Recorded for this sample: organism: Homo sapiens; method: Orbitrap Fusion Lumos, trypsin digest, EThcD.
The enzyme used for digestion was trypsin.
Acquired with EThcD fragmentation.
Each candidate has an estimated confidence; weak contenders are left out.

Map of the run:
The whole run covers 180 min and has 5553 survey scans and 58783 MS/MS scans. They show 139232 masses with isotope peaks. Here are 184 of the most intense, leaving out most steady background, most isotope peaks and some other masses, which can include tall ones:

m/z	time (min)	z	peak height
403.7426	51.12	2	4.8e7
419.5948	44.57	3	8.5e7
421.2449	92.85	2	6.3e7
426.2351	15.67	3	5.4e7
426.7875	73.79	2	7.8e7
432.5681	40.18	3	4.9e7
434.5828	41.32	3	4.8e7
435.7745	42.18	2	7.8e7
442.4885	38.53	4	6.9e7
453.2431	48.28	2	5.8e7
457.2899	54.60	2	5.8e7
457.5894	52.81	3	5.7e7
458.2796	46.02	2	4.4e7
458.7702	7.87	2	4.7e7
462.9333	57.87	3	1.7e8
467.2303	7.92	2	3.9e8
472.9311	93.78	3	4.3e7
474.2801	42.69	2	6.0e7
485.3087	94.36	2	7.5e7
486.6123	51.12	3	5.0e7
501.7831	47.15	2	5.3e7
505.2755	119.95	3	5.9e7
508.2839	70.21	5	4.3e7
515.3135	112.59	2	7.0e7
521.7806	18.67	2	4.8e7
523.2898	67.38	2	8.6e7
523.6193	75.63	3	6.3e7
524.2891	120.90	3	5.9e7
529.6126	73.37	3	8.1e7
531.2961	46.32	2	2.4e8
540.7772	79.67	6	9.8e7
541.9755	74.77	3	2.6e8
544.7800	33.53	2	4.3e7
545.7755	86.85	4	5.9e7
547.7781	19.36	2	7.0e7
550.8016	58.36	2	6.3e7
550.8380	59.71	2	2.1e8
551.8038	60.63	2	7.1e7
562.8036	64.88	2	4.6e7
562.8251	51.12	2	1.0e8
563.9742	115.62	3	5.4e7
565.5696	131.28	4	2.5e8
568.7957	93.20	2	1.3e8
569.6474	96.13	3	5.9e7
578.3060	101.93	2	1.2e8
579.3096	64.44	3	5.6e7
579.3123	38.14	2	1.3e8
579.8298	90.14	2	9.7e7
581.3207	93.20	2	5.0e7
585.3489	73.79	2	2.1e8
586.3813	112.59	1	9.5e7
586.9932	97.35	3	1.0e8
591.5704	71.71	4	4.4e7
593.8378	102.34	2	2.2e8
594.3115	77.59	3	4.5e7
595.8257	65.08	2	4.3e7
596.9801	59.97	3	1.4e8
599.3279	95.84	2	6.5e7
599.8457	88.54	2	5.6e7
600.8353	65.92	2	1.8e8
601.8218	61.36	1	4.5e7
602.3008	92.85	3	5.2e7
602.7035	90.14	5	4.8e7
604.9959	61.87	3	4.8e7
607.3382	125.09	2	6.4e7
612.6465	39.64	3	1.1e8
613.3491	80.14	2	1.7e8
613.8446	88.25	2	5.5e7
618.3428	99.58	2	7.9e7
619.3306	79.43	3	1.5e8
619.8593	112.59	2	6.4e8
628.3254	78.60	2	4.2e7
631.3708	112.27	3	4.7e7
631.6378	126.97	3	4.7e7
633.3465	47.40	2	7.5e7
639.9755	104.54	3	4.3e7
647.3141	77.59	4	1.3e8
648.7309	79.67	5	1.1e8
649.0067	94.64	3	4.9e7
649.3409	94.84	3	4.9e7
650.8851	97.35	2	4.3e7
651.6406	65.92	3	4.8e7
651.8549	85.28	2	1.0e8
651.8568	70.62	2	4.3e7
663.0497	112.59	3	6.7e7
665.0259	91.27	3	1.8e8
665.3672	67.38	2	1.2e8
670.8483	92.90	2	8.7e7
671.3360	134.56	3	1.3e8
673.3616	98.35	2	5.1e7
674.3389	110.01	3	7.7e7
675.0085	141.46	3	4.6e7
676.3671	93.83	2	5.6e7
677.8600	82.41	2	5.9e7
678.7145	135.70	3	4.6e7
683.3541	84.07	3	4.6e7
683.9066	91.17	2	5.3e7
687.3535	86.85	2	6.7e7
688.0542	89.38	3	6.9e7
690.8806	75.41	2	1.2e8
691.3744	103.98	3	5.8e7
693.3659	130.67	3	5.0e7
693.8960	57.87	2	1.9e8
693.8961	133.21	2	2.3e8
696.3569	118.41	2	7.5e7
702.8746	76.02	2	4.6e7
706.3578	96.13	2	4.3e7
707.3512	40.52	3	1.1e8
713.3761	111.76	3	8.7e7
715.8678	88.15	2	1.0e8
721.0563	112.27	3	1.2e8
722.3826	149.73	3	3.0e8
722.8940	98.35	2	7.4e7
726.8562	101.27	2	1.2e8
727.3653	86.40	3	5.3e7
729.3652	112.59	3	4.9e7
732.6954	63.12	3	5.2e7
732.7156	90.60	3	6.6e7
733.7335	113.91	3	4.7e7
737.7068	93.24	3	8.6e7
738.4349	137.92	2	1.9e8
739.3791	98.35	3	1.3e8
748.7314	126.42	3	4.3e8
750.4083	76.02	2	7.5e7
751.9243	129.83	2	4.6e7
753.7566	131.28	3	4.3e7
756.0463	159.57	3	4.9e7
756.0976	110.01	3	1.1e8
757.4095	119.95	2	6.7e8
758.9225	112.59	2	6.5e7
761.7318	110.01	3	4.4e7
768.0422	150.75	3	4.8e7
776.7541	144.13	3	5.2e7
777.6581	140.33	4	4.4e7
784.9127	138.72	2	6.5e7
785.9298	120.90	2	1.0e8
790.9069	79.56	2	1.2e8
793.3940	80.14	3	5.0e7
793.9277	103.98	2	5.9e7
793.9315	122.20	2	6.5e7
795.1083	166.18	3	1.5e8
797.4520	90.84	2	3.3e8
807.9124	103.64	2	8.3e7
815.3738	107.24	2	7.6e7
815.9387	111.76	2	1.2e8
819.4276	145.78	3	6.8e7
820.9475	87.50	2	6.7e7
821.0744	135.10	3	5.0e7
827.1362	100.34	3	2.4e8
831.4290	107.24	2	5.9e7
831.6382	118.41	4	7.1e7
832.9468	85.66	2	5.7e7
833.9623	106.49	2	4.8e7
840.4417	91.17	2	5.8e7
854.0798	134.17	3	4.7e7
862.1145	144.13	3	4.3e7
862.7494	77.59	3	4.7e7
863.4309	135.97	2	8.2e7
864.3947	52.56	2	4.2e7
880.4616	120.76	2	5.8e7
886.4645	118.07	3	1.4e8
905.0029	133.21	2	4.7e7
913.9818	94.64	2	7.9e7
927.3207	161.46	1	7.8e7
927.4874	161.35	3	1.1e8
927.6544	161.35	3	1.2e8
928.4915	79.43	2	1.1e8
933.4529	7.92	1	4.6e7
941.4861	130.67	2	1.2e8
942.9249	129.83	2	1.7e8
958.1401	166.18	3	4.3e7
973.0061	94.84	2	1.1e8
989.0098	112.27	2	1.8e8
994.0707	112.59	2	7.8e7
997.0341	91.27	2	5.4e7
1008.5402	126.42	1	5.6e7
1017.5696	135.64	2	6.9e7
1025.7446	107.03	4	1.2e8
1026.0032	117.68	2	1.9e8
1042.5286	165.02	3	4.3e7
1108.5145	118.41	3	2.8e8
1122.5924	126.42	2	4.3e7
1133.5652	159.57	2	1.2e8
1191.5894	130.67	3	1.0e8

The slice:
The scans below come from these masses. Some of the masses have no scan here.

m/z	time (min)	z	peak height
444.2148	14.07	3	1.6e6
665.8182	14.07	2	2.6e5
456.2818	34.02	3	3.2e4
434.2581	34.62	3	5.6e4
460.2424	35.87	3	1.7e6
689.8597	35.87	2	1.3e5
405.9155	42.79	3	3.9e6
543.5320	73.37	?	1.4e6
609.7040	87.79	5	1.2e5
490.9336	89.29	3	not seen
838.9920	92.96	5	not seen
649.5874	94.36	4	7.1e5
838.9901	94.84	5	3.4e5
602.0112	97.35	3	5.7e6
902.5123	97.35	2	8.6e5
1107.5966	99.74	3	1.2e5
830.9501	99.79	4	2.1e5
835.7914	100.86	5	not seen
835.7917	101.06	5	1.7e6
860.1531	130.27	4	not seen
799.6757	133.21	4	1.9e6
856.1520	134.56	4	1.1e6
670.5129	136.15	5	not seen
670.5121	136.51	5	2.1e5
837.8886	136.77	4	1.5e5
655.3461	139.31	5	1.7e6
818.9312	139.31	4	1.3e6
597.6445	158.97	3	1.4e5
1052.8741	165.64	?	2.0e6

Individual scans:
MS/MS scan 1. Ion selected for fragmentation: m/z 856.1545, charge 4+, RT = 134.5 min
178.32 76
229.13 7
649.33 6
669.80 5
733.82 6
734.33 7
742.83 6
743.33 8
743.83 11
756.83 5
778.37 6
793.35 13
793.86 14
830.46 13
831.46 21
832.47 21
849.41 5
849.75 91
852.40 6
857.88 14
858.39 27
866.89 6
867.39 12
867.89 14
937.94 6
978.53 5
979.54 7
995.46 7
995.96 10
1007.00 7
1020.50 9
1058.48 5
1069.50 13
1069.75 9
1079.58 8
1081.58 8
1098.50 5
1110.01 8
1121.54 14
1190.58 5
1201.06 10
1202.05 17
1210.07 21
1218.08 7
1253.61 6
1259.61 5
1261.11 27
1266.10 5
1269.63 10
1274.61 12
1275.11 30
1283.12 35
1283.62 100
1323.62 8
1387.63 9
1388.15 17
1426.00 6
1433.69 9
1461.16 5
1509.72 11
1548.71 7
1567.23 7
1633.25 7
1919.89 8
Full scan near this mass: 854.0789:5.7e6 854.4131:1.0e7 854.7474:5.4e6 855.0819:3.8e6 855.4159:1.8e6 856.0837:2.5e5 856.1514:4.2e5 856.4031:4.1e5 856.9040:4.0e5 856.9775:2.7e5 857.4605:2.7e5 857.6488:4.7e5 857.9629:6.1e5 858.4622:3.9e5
Matched peaks: c6 = 649.33; b7-H2O = 743.33; c7 = 778.37; z16++ = 937.94; z17++ = 995.46; z17++ 13C = 995.96; c18++ = 1007.00; c9 = 1020.50; y21-H2O++ = 1201.06; z21++ = 1202.05; y21++ = 1210.07; c23++ = 1259.61; z24++ = 1387.63; c13 = 1433.69; z25++ = 1461.16; c27++ = 1509.72; c14 = 1548.71; c28++ = 1567.23
Possible identities:
1) LAENGFELEQGDIDLLHTATGEFEKDQDMR	90%

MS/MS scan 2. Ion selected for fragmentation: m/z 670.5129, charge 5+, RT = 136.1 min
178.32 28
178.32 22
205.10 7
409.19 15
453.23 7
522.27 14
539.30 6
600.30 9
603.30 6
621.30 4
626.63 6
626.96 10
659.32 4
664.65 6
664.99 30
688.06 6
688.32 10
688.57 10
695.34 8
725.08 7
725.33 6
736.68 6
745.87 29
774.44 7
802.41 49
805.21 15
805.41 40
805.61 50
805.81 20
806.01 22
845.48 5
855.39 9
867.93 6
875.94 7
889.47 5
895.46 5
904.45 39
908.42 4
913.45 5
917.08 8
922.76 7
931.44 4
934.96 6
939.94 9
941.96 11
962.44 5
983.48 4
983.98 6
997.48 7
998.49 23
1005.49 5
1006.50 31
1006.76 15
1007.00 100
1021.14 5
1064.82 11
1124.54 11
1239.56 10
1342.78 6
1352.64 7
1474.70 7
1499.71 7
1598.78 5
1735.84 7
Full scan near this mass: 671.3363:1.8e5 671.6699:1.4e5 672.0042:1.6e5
Matched peaks: y3 = 453.23; y4 = 600.30; c20+++ = 736.68; b25+++ = 917.08; c25+++ = 922.76; c17++ = 934.96; z25+++ = 962.44
Possible identities:
1) VSNFLASHNGWITEASHHSDDLSGWFFMR	60%
2) anything else	40%

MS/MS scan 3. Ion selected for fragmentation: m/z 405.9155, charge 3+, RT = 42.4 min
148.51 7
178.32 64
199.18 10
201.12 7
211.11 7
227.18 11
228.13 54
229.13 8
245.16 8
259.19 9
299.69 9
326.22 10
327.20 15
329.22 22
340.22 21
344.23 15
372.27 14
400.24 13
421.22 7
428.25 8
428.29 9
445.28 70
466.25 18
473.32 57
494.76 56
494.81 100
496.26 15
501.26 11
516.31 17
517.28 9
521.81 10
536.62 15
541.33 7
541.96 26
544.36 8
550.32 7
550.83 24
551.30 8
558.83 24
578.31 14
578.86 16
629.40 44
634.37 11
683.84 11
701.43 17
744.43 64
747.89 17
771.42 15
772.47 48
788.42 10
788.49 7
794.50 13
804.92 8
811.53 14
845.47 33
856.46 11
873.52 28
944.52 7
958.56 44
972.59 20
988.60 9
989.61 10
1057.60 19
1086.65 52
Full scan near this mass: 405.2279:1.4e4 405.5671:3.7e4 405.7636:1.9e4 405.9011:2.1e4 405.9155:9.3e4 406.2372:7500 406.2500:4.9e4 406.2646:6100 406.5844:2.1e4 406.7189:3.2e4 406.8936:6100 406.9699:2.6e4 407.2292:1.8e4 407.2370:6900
Matched peaks: VT internal = 201.12; b2-NH3 = 211.11; b2 = 228.13; c2 = 245.16; z2 = 259.19; b3 = 327.20; c3 = 344.23; z3 = 372.27; precursor-NH3+++ = 400.24; b4 = 428.25; c4 = 445.28; z4 = 473.32; y9++ = 494.81; c5 = 516.31; y10-NH3++ = 550.32; z10++ = 550.83; y10++ = 558.83; c6 = 629.40; z6 = 701.43; c7 = 744.43; z7 = 772.47; y7 = 788.49; c8 = 845.47; z8 = 873.52; c9 = 958.56; z9 = 972.59; y9 = 988.60; y9 13C = 989.61; c10 = 1086.65
Possible identities:
1) VQVTALDTLKK	75%
2) VQVTAIDTLKK	25%

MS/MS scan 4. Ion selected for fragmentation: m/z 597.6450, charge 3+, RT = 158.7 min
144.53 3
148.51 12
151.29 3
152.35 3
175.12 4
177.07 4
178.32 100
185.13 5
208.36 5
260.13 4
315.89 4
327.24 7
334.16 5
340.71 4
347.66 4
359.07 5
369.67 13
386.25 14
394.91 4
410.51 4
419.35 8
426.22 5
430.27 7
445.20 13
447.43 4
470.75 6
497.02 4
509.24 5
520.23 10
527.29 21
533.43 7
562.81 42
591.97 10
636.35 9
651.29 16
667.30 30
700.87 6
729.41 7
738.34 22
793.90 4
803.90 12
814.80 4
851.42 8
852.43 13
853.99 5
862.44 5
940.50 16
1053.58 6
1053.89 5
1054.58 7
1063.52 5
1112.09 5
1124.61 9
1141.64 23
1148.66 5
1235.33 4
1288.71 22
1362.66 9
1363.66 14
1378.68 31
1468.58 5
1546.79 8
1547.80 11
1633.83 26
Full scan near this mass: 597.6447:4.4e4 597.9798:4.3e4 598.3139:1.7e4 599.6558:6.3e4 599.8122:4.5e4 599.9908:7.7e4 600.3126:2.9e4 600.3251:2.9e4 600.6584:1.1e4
Matched peaks: y1 = 175.12; b2 = 185.13; y5++ = 334.16; y6++ = 369.67; y7++ = 426.22; c4 = 430.27; y4 = 520.23; z5 = 651.29; y5 = 667.30; c7 = 729.41; y6 = 738.34; y14++ = 803.90; y7 = 851.42; z15++ = 852.43; b9 = 940.50; b10 = 1053.58; b10 13C = 1054.58; z9 = 1063.52; b11 = 1124.61; c11 = 1141.64; c12 = 1288.71; z12 = 1362.66; z12+H = 1363.66; y12 = 1378.68; c14 = 1546.79; c14 13C = 1547.80; c15 = 1633.83
Possible identities:
1) ALVEGIEDILAFEESR	99%

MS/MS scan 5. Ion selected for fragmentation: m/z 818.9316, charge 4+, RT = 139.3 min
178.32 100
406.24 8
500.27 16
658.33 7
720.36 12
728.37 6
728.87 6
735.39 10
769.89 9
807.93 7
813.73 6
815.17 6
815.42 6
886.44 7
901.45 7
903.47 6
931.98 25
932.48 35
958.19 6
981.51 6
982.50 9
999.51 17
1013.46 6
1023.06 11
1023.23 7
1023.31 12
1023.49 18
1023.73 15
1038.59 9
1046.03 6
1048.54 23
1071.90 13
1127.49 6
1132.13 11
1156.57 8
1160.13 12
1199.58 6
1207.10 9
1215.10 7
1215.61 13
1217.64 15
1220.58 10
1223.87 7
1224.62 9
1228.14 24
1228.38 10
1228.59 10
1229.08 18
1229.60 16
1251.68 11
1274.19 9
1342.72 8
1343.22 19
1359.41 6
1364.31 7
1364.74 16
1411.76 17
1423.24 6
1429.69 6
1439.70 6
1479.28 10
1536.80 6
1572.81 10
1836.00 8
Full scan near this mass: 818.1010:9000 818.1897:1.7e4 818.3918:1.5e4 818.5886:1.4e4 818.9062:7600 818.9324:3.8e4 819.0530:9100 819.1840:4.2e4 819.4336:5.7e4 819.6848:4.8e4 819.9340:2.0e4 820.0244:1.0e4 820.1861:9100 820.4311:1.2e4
Matched peaks: c3 = 406.24; c5 = 658.33; z13++ = 720.36; y13++ = 728.37; y13++ 13C = 728.87; z20+++ = 735.39; z14++ = 769.89; c7 = 886.44; z17++ = 931.98; z17++ 13C = 932.48; z18++ = 981.51; z27+++ = 999.51; c18++ = 1038.59; z19++ = 1046.03; c28+++ = 1048.54; z10 = 1127.49; c21++ = 1160.13; c22++ = 1217.64; c23++ = 1274.19; c24++ = 1342.72; c24++ 13C = 1343.22; c12 = 1411.76; z13 = 1439.70; c26++ = 1479.28; c27++ = 1536.80
Possible identities:
1) LFQDHDLALLEVNPLVIKADGDLHC(cam)LDAK	98%

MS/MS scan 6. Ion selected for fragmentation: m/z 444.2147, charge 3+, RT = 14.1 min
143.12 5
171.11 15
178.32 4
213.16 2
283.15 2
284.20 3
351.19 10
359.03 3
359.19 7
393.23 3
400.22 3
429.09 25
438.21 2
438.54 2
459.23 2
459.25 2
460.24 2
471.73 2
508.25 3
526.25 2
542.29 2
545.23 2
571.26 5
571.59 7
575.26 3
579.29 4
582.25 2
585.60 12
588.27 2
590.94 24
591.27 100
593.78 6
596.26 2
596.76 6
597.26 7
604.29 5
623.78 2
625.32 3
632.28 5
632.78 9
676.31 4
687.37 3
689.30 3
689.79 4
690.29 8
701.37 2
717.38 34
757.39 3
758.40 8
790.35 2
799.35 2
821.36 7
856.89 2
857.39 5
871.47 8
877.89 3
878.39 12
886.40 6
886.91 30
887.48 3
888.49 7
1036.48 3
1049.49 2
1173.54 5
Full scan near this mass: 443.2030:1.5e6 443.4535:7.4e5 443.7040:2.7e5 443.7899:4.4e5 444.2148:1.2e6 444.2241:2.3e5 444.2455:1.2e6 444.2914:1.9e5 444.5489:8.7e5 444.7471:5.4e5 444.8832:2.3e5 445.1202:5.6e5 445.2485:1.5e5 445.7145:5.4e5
Matched peaks: c3 = 283.15; precursor-H2O+++ = 438.21; precursor-NH3+++ = 438.54; y3 = 459.25; z4 = 542.29; c5 = 575.26; z9++ = 593.78; c6 = 689.30; z6 = 757.39; c7 = 790.35; c9 = 1036.48; z8 = 1049.49; c10 = 1173.54
Possible identities:
1) AGHYENTVFHR	90%

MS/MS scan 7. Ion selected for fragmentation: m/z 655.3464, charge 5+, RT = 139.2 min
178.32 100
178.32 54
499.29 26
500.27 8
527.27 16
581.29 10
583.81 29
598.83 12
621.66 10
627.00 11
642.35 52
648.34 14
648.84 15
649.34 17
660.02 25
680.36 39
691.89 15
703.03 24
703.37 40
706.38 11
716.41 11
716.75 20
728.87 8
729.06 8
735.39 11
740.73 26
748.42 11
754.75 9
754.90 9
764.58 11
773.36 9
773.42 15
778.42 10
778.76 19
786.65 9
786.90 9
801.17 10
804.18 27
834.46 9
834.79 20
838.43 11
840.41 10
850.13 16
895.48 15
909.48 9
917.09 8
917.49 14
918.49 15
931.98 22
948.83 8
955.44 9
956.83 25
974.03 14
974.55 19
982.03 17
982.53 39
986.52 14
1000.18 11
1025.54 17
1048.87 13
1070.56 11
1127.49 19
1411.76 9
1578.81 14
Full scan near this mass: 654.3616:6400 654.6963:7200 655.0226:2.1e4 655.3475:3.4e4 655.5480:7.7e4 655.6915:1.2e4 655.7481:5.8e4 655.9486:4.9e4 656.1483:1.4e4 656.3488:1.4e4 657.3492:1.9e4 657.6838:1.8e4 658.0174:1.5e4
Same neutral mass as scan 5, at another charge and at about the same time. Recurring here: that scan's c12, z10, z17++ and z20+++.
Matched peaks: b9++ = 527.27; b10++ = 583.81; z17+++ = 621.66; y17+++ = 627.00; b11++ = 648.34; b11++ 13C = 648.84; b11++ 13C2 = 649.34; y18+++ = 660.02; y19+++ = 703.03; y19+++ 13C = 703.37; c12++ = 706.38; c19+++ = 716.41; c19+++ 13C = 716.75; z20+++ = 735.39; y20+++ = 740.73; c20+++ = 754.75; c6 = 773.36; y21+++ = 778.42; y21+++ 13C = 778.76; y7-H2O = 838.43; z7 = 840.41; c24+++ = 895.48; z25+++ = 918.49; z17++ = 931.98; c25+++ = 948.83; z8 = 955.44; z26+++ = 956.83; c17++ = 974.55; c26+++ = 986.52; c9 = 1070.56; z10 = 1127.49; c12 = 1411.76
Possible identities:
1) LFQDHDLALLEVNPLVIKADGDLHC(cam)LDAK	99%

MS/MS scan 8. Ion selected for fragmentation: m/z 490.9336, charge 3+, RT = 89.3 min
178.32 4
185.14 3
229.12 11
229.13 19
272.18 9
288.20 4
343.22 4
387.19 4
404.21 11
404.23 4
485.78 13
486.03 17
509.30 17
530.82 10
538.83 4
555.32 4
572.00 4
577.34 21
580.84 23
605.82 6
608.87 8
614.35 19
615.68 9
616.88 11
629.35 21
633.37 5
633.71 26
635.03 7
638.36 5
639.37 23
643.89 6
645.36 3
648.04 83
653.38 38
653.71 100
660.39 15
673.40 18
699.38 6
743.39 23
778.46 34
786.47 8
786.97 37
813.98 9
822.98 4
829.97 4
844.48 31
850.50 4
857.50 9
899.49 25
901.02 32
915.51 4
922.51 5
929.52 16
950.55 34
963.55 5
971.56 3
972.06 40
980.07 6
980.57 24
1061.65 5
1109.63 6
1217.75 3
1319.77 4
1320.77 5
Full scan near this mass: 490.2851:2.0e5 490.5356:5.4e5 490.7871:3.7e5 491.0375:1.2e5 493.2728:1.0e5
Matched peaks: -
Possible identities: unknown

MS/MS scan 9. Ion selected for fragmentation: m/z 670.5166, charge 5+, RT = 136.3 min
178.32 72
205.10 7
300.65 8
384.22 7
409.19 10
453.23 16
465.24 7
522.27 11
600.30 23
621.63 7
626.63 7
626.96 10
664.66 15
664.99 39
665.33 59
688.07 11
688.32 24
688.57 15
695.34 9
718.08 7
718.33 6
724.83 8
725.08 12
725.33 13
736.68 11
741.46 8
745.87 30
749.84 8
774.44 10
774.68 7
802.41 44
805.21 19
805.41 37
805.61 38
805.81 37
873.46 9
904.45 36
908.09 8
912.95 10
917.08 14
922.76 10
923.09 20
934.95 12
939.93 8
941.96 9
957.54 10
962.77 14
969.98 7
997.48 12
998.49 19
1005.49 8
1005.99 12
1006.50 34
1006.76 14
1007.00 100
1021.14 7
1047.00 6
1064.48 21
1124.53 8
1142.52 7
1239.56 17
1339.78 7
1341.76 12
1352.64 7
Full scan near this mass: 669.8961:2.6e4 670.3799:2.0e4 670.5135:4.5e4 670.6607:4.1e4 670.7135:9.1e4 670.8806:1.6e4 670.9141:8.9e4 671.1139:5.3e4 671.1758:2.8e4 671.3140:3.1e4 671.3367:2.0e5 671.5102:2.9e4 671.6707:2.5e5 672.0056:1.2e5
Matched peaks: y4++ = 300.65; y3 = 453.23; c4 = 465.24; y4 = 600.30; c20+++ = 736.68; y19+++ = 774.68; c8 = 873.46; b25+++ = 917.08; c25+++ = 922.76; c25+++ 13C = 923.09; c17++ = 934.95; c19++ = 1047.00; c28+++ = 1064.48; z9 = 1142.52
Possible identities:
1) VSNFLASHNGWITEASHHSDDLSGWFFMR	90%

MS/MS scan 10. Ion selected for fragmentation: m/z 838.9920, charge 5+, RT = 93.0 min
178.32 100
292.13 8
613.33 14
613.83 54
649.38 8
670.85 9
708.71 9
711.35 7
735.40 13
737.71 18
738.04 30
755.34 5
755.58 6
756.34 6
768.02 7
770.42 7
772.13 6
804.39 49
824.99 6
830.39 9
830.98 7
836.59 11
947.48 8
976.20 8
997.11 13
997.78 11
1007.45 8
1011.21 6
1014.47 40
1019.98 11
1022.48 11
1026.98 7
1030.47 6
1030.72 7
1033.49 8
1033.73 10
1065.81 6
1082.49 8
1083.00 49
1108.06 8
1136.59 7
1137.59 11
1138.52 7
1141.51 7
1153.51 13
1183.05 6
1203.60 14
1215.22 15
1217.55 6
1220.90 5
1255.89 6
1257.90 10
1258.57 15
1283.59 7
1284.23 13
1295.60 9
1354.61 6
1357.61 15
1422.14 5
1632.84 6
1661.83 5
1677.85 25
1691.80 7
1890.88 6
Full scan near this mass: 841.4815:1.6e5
Matched peaks: b2 = 292.13; c6 = 735.40; z20+++ = 768.02; z7 = 770.42; c8 = 947.48; z26+++ = 997.11; c18++ = 1014.47; y18++ = 1022.48; z29+++ = 1082.49; c19++ = 1083.00; z10+H = 1136.59; b20++ = 1138.52; c30+++ = 1141.51; c11 = 1203.60; c23++ = 1283.59; c36+++ = 1354.61; c17 = 1890.88
Possible identities:
1) YQLEAIDPQAGEPFNAEHHQAMAM(ox)QESHDLEPNSVIK	70%
2) YQLEAIDPQAGEPFNAEHHQAM(ox)AMQESHDLEPNSVIK	15%

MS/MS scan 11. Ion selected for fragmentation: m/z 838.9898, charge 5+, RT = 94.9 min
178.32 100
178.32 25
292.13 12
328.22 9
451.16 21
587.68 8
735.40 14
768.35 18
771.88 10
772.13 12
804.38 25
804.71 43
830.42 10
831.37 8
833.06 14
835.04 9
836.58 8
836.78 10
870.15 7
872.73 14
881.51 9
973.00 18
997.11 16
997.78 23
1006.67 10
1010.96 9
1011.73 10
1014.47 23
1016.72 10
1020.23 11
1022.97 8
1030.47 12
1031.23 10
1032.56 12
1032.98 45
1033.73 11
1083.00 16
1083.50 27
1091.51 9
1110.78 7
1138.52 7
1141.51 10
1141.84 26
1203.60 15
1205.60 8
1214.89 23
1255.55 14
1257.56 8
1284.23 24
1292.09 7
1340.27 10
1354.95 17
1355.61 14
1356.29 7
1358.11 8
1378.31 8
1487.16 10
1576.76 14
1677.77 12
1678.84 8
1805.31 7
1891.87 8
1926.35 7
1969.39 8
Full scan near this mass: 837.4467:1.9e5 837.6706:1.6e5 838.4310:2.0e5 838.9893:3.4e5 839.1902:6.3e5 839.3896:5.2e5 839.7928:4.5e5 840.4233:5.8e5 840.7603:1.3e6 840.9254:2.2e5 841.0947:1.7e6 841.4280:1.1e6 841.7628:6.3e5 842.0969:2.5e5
Matched peaks: b2 = 292.13; c6 = 735.40; z23+++ = 872.73; y8-H2O = 881.51; z26+++ = 997.11; c18++ = 1014.47; c19++ = 1083.00; c19++ 13C = 1083.50; b20++ = 1138.52; c30+++ = 1141.51; c30+++ 13C = 1141.84; c11 = 1203.60; z34+++ = 1257.56; c14 = 1576.76
Possible identities:
1) YQLEAIDPQAGEPFNAEHHQAMAM(ox)QESHDLEPNSVIK	50%
2) YQLEAIDPQAGEPFNAEHHQAM(ox)AMQESHDLEPNSVIK	40%

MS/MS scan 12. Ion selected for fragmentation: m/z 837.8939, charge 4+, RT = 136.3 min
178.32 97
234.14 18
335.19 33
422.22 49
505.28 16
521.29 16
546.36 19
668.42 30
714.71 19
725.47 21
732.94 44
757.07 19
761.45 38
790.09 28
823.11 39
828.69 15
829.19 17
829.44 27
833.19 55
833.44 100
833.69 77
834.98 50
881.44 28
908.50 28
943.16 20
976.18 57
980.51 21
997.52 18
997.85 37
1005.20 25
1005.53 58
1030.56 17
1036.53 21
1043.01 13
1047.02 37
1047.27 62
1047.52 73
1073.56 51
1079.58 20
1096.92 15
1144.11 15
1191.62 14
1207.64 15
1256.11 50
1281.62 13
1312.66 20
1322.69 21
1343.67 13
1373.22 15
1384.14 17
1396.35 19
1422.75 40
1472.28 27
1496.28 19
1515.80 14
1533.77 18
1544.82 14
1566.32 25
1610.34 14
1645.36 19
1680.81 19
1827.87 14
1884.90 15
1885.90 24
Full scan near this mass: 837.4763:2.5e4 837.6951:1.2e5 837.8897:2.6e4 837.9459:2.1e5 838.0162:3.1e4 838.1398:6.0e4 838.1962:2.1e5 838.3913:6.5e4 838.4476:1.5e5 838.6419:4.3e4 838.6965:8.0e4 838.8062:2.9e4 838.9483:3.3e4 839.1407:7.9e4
Matched peaks: c19++ = 1047.02; c19++ 13C = 1047.52; c12 = 1343.67
Possible identities:
1) VSNFLASHNGWITEASHHSDDLSGWFFMR	60%
2) anything else	40%
Apparently also in the isolation window: LIDRPIRPLFPEGFM(ox)NEVQVVC(cam)TVVSTSK/4 at m/z 837.70, with y2 = 234.14; y3 = 335.19; y4 = 422.22; y5 = 521.29; y8 = 881.44; y9 = 980.51; y10 = 1079.58; y11 = 1207.64

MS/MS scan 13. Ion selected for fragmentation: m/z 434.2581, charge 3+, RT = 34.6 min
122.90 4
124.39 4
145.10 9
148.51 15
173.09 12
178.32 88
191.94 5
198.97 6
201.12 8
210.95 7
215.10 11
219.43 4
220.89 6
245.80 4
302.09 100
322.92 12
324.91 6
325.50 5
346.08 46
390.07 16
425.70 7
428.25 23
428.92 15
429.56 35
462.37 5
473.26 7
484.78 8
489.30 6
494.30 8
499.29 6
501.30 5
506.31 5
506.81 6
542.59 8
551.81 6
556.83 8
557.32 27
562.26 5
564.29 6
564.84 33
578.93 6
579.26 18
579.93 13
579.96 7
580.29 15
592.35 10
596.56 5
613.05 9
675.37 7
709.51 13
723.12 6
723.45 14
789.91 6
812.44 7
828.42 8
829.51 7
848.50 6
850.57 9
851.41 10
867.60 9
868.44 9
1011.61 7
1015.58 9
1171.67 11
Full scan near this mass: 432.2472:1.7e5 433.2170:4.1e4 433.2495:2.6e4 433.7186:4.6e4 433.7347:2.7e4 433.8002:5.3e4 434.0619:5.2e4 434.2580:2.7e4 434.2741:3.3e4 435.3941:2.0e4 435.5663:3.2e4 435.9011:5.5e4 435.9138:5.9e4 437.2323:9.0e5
Matched peaks: a2 = 145.10; b2 = 173.09; precursor-H2O+++ = 428.25; z4 = 473.26; z10++ = 506.31; z10++ 13C = 506.81; z11++ = 556.83; y11++ = 564.84; z12++ = 592.35; c9 = 829.51; z10 = 1011.61; c11 = 1015.58; c12 = 1171.67
Possible identities:
1) TATLVVAVGEGRK	95%

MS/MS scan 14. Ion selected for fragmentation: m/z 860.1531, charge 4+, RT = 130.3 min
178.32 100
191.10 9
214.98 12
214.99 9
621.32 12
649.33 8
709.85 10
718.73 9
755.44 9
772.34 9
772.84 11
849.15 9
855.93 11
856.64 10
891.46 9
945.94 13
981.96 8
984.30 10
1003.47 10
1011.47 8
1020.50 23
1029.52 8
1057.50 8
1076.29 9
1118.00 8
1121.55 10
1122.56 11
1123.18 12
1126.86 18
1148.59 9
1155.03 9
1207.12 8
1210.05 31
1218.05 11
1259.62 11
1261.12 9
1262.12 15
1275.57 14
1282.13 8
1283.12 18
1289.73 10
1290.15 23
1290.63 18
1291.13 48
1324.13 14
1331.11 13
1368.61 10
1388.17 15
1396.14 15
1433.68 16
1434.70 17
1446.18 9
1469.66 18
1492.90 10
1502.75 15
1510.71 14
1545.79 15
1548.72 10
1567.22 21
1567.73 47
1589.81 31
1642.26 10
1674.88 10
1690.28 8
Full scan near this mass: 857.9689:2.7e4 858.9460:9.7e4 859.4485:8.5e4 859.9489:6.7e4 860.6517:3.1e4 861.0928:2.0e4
Relative to scan 1, the neutral mass is about 15.99 Da heavier. Recurring here: scan 1's c6, c9, c13, c14, c23++ and c28++. Shifted by that mass, divided by the ion's charge: scan 1's y21++ to 1218.05, z16++ to 945.94, z21++ to 1210.05.
Matched peaks: c6 = 649.33; y13++ = 772.34; y13++ 13C = 772.84; c8 = 891.46; z16++ = 945.94; b9 = 1003.47; y17++ = 1011.47; c9 = 1020.50; c21++ = 1121.55; z21++ = 1210.05; y21++ = 1218.05; c23++ = 1259.62; c24++ = 1324.13; z23++ = 1331.11; c25++ = 1388.17; c13 = 1433.68; c13 13C = 1434.70; c14 = 1548.72; c28++ = 1567.22; c28++ 13C = 1567.73
Possible identities:
1) LAENGFELEQGDIDLLHTATGEFEKDQDM(ox)R	90%

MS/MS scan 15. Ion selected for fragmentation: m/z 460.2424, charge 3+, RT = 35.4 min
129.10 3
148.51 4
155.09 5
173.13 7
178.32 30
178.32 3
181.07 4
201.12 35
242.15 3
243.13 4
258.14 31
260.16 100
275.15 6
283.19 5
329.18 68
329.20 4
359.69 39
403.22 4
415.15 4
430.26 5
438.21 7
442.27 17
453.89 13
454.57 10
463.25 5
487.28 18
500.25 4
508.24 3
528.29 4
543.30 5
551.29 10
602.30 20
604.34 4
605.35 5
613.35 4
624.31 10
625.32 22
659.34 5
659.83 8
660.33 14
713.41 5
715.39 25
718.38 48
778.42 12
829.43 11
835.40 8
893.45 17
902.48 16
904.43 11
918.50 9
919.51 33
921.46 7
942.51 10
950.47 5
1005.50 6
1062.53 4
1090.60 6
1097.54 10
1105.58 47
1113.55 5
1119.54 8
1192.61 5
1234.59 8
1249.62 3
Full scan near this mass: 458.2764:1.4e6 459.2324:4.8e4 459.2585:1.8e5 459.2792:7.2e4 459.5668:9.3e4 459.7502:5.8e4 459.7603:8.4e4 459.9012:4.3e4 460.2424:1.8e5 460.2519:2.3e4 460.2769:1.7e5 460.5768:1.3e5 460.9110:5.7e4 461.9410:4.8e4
Matched peaks: y1-H2O = 129.10; z3 = 275.15; c2 = 283.19; c3 = 430.26; z4 = 438.21; precursor-NH3+++ = 454.57; b8++ = 463.25; c4 = 487.28; z5 = 551.29; c5 = 602.30; c11++ = 625.32; c6 = 715.39; z7 = 778.42; c7 = 829.43; z8 = 893.45; c8 = 942.51; z9 = 950.47; z10 = 1097.54; c9 = 1105.58; y10 = 1113.55; c10 = 1192.61; z11 = 1234.59
Possible identities:
1) KHFGDLNLYSGK	99%

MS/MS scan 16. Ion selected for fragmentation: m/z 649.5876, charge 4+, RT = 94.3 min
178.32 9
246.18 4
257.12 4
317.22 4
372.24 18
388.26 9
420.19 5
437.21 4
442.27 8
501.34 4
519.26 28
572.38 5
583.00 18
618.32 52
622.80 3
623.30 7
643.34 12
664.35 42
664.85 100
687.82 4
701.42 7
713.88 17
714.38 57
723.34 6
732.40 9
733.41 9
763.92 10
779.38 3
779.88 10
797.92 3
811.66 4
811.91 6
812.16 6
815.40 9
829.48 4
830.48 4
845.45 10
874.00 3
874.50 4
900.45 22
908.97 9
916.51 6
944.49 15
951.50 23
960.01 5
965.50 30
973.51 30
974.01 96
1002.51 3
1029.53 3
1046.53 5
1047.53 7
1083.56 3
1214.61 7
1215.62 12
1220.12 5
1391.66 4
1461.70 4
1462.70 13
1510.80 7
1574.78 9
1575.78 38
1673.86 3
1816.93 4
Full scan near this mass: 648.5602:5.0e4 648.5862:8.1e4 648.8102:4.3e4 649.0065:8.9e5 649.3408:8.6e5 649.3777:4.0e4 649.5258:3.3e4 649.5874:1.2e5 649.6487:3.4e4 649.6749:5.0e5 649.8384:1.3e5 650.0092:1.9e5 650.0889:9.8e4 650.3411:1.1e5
Matched peaks: y17+++ = 618.32; z7 = 701.42; z15++ = 797.92; y9-H2O = 951.50; c9 = 1002.51; z20++ = 1083.56
Possible identities:
1) VEGQSELIEAEVVKDHDSLTGLAR	60%
2) anything else	40%
Apparently also in the isolation window: AGQYVVPNAESGAEALAAVK/3 at m/z 649.01, with y2 = 246.18; b3 = 257.12; y3 = 317.22; y4 = 388.26; b4 = 420.19; y5 = 501.34; b5 = 519.26; y6 = 572.38; y9 = 829.48; b9 = 900.45; y10 = 916.51

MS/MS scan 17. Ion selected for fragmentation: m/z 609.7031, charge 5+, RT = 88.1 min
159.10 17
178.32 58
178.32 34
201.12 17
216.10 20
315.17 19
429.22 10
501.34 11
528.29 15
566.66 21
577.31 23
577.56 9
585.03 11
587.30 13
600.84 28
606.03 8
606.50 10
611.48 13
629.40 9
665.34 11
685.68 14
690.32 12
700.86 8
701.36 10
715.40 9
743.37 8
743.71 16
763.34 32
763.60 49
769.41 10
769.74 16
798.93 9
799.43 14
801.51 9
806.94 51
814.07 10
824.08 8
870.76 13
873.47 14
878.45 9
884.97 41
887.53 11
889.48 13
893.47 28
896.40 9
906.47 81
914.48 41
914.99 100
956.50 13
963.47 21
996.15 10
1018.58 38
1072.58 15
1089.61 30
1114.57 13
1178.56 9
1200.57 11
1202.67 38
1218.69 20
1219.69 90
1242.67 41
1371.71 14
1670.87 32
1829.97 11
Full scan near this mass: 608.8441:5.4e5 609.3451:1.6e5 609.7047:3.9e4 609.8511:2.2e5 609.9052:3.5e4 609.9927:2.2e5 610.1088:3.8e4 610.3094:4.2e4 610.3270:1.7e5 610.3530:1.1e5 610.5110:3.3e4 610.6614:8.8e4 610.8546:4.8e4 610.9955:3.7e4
Matched peaks: z1 = 159.10; z19+++ = 743.37; z19+++ 13C = 743.71; y7 = 893.47; z19++ = 1114.57; b20++ = 1200.57
Possible identities:
1) QYKDEHRFNVIDTPGHVDFTIEVER	60%
2) anything else	40%

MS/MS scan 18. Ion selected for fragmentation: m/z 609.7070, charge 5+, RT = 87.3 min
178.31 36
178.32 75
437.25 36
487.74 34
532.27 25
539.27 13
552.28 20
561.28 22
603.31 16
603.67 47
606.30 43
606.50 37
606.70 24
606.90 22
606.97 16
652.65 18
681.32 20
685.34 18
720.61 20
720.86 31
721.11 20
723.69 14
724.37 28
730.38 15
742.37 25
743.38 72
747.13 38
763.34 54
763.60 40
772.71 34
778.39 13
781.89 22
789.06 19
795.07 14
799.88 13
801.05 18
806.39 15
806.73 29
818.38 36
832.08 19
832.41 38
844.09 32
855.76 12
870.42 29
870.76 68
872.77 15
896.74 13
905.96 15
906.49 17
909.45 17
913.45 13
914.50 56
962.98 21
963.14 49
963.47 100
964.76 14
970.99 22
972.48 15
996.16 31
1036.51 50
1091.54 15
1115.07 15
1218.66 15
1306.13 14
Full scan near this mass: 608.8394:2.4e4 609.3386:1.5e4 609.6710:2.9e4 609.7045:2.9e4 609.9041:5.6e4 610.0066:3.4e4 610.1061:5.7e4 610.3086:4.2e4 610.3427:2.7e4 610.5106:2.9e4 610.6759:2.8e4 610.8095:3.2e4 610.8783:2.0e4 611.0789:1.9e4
Matched peaks: c3 = 437.25; c7++ = 487.74; y4 = 532.27; c4 = 552.28; c8++ = 561.28; precursor-NH3^5 = 606.30; precursor-NH3^5 13C = 606.50; precursor-NH3^5 13C2 = 606.70; precursor-NH3^5 13C3 = 606.90; c5 = 681.32; c17+++ = 685.34; c18+++ = 723.69; c11++ = 724.37; z6 = 730.38; z13++ = 742.37; z19+++ = 743.38; c19+++ = 772.71; c12++ = 781.89; z20+++ = 789.06; z14++ = 799.88; c20+++ = 806.39; c20+++ 13C = 806.73; c6 = 818.38; z21+++ = 832.08; c13++ = 832.41; c21+++ = 844.09; z22+++ = 870.42; z22+++ 13C = 870.76; z16++ = 905.96; c15++ = 909.45; z17++ = 962.98; c24+++ = 963.14; c24+++ 13C = 963.47; y17++ = 970.99; z18++ = 1036.51; z9 = 1091.54
Possible identities:
1) QYKDEHRFNVIDTPGHVDFTIEVER	90%

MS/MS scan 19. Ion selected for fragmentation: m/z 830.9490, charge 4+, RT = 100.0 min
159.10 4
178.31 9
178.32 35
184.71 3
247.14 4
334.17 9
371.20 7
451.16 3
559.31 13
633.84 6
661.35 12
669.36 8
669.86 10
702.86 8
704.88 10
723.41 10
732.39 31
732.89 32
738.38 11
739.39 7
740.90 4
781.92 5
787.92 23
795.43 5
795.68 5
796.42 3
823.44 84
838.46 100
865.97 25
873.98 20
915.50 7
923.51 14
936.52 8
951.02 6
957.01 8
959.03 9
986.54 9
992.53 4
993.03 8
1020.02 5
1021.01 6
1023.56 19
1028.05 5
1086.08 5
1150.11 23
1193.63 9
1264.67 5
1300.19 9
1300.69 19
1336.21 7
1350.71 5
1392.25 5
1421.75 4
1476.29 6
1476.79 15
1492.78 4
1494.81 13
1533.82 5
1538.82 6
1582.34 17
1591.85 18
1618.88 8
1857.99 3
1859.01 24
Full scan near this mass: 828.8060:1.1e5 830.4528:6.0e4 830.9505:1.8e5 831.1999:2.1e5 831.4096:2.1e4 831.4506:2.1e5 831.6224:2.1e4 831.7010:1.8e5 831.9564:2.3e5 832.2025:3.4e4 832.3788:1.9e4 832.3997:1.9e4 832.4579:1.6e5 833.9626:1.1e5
Matched peaks: z1 = 159.10; z2+H = 247.14; z3+H = 334.17; c4 = 371.20; y18+++ = 559.31; y13++ = 633.84; y14++ = 669.36; y14++ 13C = 669.86; y15++ = 704.88; c8 = 723.41; z16++ = 732.39; z16++ 13C = 732.89; z17++ = 781.92; y35++++ = 795.43; y35++++ 13C = 795.68; y18++ = 838.46; z19++ = 865.97; y19++ = 873.98; z20++ = 915.50; y20++ = 923.51; c11 = 936.52; z21++ = 951.02; y21++ = 959.03; z22++ = 986.54; c12 = 1023.56; z24++ = 1086.08; z25++ = 1150.11; z26++ = 1193.63; z28++ = 1264.67; z29++ = 1300.19; z29++ 13C = 1300.69; c15 = 1350.71; z31++ = 1392.25; c16 = 1421.75; z33++ = 1476.29; z33++ 13C = 1476.79; c17 = 1492.78; c35++ = 1538.82; c36++ = 1582.34; c18 = 1591.85; c21-H = 1857.99; c21 = 1859.01
Possible identities:
1) AAPNAPLAAAASQAQAAVAPVAAAPAPTAAPSKPSSR	99%

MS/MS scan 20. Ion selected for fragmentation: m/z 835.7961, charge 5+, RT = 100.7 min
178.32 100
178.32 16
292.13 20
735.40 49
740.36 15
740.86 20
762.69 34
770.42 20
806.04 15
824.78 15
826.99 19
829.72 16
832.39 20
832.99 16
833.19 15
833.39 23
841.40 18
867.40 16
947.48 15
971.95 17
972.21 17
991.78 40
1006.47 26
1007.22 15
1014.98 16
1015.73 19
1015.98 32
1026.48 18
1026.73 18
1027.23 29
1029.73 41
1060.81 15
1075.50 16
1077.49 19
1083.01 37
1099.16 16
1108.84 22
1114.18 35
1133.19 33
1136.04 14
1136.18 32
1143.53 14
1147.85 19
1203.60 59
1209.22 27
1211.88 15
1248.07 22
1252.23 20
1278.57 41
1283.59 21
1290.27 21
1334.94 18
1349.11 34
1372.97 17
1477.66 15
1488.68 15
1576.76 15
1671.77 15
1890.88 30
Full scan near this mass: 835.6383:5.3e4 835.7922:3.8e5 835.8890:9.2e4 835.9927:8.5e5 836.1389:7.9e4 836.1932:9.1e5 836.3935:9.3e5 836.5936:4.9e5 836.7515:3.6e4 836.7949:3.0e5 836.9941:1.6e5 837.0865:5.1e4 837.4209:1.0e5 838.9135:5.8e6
Matched peaks: b2 = 292.13; c6 = 735.40; z13++ = 740.36; z13++ 13C = 740.86; z20+++ = 762.69; z7 = 770.42; c22+++ = 832.39; z15++ = 841.40; z23+++ = 867.40; c8 = 947.48; z26+++ = 991.78; z18++ = 1006.47; y19++ = 1083.01; c30+++ = 1136.18; z20++ = 1143.53; z31+++ = 1147.85; c11 = 1203.60; z33+++ = 1209.22; c22++ = 1248.07; z34+++ = 1252.23; c34+++ = 1278.57; c23++ = 1283.59; c24++ = 1349.11; c26++ = 1477.66; c14 = 1576.76; y30++ = 1671.77; c17 = 1890.88
Possible identities:
1) YQLEAIDPQAGEPFNAEHHQAMAMQESHDLEPNSVIK	90%

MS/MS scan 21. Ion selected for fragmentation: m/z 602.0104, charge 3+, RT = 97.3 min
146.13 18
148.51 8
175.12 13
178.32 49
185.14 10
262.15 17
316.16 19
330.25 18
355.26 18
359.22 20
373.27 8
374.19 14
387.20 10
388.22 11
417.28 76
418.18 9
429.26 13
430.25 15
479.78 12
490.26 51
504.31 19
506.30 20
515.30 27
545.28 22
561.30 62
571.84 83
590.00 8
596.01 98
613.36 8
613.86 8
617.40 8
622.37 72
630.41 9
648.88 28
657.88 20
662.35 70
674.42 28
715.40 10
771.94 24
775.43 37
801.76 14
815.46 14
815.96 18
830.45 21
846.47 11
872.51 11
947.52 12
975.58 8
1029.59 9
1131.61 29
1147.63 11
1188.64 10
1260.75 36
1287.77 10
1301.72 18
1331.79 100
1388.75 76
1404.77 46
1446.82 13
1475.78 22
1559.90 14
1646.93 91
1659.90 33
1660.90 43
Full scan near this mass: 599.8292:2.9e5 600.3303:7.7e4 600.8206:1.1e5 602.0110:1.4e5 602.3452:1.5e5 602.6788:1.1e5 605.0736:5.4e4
Matched peaks: c1 = 146.13; y1 = 175.12; y2 = 262.15; c3 = 330.25; z3 = 359.22; y7++ = 388.22; c4 = 417.28; b9++ = 429.26; b10++ = 479.78; y4 = 490.26; c5 = 504.31; b11-H2O++ = 506.30; b11++ = 515.30; z5 = 545.28; y5 = 561.30; b12++ = 571.84; precursor-H2O+++ = 596.01; b13-H2O++ = 613.36; b13-H2O++ 13C = 613.86; c6 = 617.40; b13++ = 622.37; b14-H2O++ = 648.88; b14++ = 657.88; y6 = 662.35; c7 = 674.42; b15++ = 715.40; b16++ = 771.94; y7 = 775.43; b17++ = 815.46; b17++ 13C = 815.96; z8 = 830.45; y8 = 846.47; y9 = 947.52; c10 = 975.58; b11 = 1029.59; z11 = 1131.61; y11 = 1147.63; z12 = 1188.64; c13 = 1260.75; z13 = 1301.72; c14 = 1331.79; z14 = 1388.75; y14 = 1404.77; c15 = 1446.82; z15 = 1475.78; c16 = 1559.90; c17 = 1646.93; z17 = 1659.90; z17+H = 1660.90
Possible identities:
1) KALSSLGTVTALTADLSR	99%

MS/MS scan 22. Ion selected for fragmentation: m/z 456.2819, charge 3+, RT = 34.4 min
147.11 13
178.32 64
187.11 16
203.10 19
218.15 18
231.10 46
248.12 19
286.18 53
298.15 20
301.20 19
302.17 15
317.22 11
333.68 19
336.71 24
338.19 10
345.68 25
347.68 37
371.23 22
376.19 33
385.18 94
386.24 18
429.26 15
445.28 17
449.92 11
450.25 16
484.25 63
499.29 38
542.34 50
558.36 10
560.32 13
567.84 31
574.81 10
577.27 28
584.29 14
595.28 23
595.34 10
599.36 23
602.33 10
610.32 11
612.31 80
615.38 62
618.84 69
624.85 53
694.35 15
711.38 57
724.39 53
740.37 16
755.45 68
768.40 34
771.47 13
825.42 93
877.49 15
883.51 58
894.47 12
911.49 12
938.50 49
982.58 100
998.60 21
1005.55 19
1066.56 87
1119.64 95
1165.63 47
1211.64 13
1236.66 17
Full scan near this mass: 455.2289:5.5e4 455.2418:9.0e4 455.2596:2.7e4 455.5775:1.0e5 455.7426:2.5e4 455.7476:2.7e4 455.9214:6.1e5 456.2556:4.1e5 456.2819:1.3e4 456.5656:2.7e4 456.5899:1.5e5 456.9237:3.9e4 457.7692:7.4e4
Matched peaks: y1 = 147.11; y2 = 218.15; z3 = 301.20; y3 = 317.22; y4-NH3 = 371.23; y8++ = 429.26; y5-NH3 = 499.29
Possible identities:
1) LSVLPLIDQAVAK	85%
2) anything else	15%
Apparently also in the isolation window: TEHVQVGGLQVAK/3 at m/z 455.92, with b2 = 231.10; y4 = 445.28; y5 = 558.36; b5 = 595.28; y6 = 615.38; b6 = 694.35; y8 = 771.47; y10 = 998.60

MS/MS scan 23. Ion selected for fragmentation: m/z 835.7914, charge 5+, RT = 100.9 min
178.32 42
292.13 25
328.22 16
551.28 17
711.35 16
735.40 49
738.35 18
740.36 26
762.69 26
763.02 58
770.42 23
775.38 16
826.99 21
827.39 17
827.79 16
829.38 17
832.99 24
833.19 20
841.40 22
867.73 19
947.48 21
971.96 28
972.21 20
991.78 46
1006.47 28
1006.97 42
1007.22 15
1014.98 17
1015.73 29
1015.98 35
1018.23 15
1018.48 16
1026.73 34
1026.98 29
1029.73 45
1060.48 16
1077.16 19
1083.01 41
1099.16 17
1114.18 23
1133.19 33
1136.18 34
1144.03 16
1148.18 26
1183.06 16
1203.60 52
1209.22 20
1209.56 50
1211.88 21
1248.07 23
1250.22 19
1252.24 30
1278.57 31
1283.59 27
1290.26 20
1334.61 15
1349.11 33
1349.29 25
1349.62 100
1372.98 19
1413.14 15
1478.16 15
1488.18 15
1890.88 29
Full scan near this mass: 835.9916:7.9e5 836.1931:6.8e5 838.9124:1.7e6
The same precursor as scan 20 and at about the same time. Recurring here: that scan's z7, z13++, z15++, z18++, z20+++, z26+++, z33+++ and z34+++.
Matched peaks: b2 = 292.13; c4 = 551.28; c6 = 735.40; z13++ = 740.36; z20+++ = 762.69; z20+++ 13C = 763.02; z7 = 770.42; z22+++ = 829.38; z15++ = 841.40; c8 = 947.48; z26+++ = 991.78; z18++ = 1006.47; z18++ 13C = 1006.97; z29+++ = 1077.16; y19++ = 1083.01; c30+++ = 1136.18; c11 = 1203.60; z33+++ = 1209.22; z33+++ 13C = 1209.56; c22++ = 1248.07; z34+++ = 1252.24; c34+++ = 1278.57; c23++ = 1283.59; c24++ = 1349.11; c36+++ = 1349.29; c36+++ 13C = 1349.62; c25++ = 1413.14; c17 = 1890.88
Possible identities:
1) YQLEAIDPQAGEPFNAEHHQAMAMQESHDLEPNSVIK	90%

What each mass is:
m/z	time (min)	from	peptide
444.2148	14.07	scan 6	AGHYENTVFHR
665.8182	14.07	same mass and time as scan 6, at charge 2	AGHYENTVFHR
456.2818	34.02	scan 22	LSVLPLIDQAVAK
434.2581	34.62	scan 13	TATLVVAVGEGRK
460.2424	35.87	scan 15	KHFGDLNLYSGK
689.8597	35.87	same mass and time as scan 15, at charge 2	KHFGDLNLYSGK
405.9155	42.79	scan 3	VQVTALDTLKK (I or L uncertain)
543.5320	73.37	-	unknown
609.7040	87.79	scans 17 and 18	QYKDEHRFNVIDTPGHVDFTIEVER
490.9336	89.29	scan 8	unknown
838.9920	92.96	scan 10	YQLEAIDPQAGEPFNAEHHQAMAM(ox)QESHDLEPNSVIK (site uncertain)
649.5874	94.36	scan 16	VEGQSELIEAEVVKDHDSLTGLAR (uncertain)
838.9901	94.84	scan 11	YQLEAIDPQAGEPFNAEHHQAMAM(ox)QESHDLEPNSVIK (site uncertain)
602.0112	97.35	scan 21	KALSSLGTVTALTADLSR
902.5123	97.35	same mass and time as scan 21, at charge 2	KALSSLGTVTALTADLSR
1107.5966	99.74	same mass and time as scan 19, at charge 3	AAPNAPLAAAASQAQAAVAPVAAAPAPTAAPSKPSSR
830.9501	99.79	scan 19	AAPNAPLAAAASQAQAAVAPVAAAPAPTAAPSKPSSR
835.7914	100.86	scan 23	YQLEAIDPQAGEPFNAEHHQAMAMQESHDLEPNSVIK
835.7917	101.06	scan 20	YQLEAIDPQAGEPFNAEHHQAMAMQESHDLEPNSVIK
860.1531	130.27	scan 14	LAENGFELEQGDIDLLHTATGEFEKDQDM(ox)R
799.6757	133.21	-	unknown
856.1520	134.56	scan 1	LAENGFELEQGDIDLLHTATGEFEKDQDMR
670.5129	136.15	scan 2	VSNFLASHNGWITEASHHSDDLSGWFFMR (uncertain)
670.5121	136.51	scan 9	VSNFLASHNGWITEASHHSDDLSGWFFMR
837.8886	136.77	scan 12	VSNFLASHNGWITEASHHSDDLSGWFFMR (uncertain)
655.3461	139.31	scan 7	LFQDHDLALLEVNPLVIKADGDLHC(cam)LDAK
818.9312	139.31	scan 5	LFQDHDLALLEVNPLVIKADGDLHC(cam)LDAK
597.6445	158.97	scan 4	ALVEGIEDILAFEESR
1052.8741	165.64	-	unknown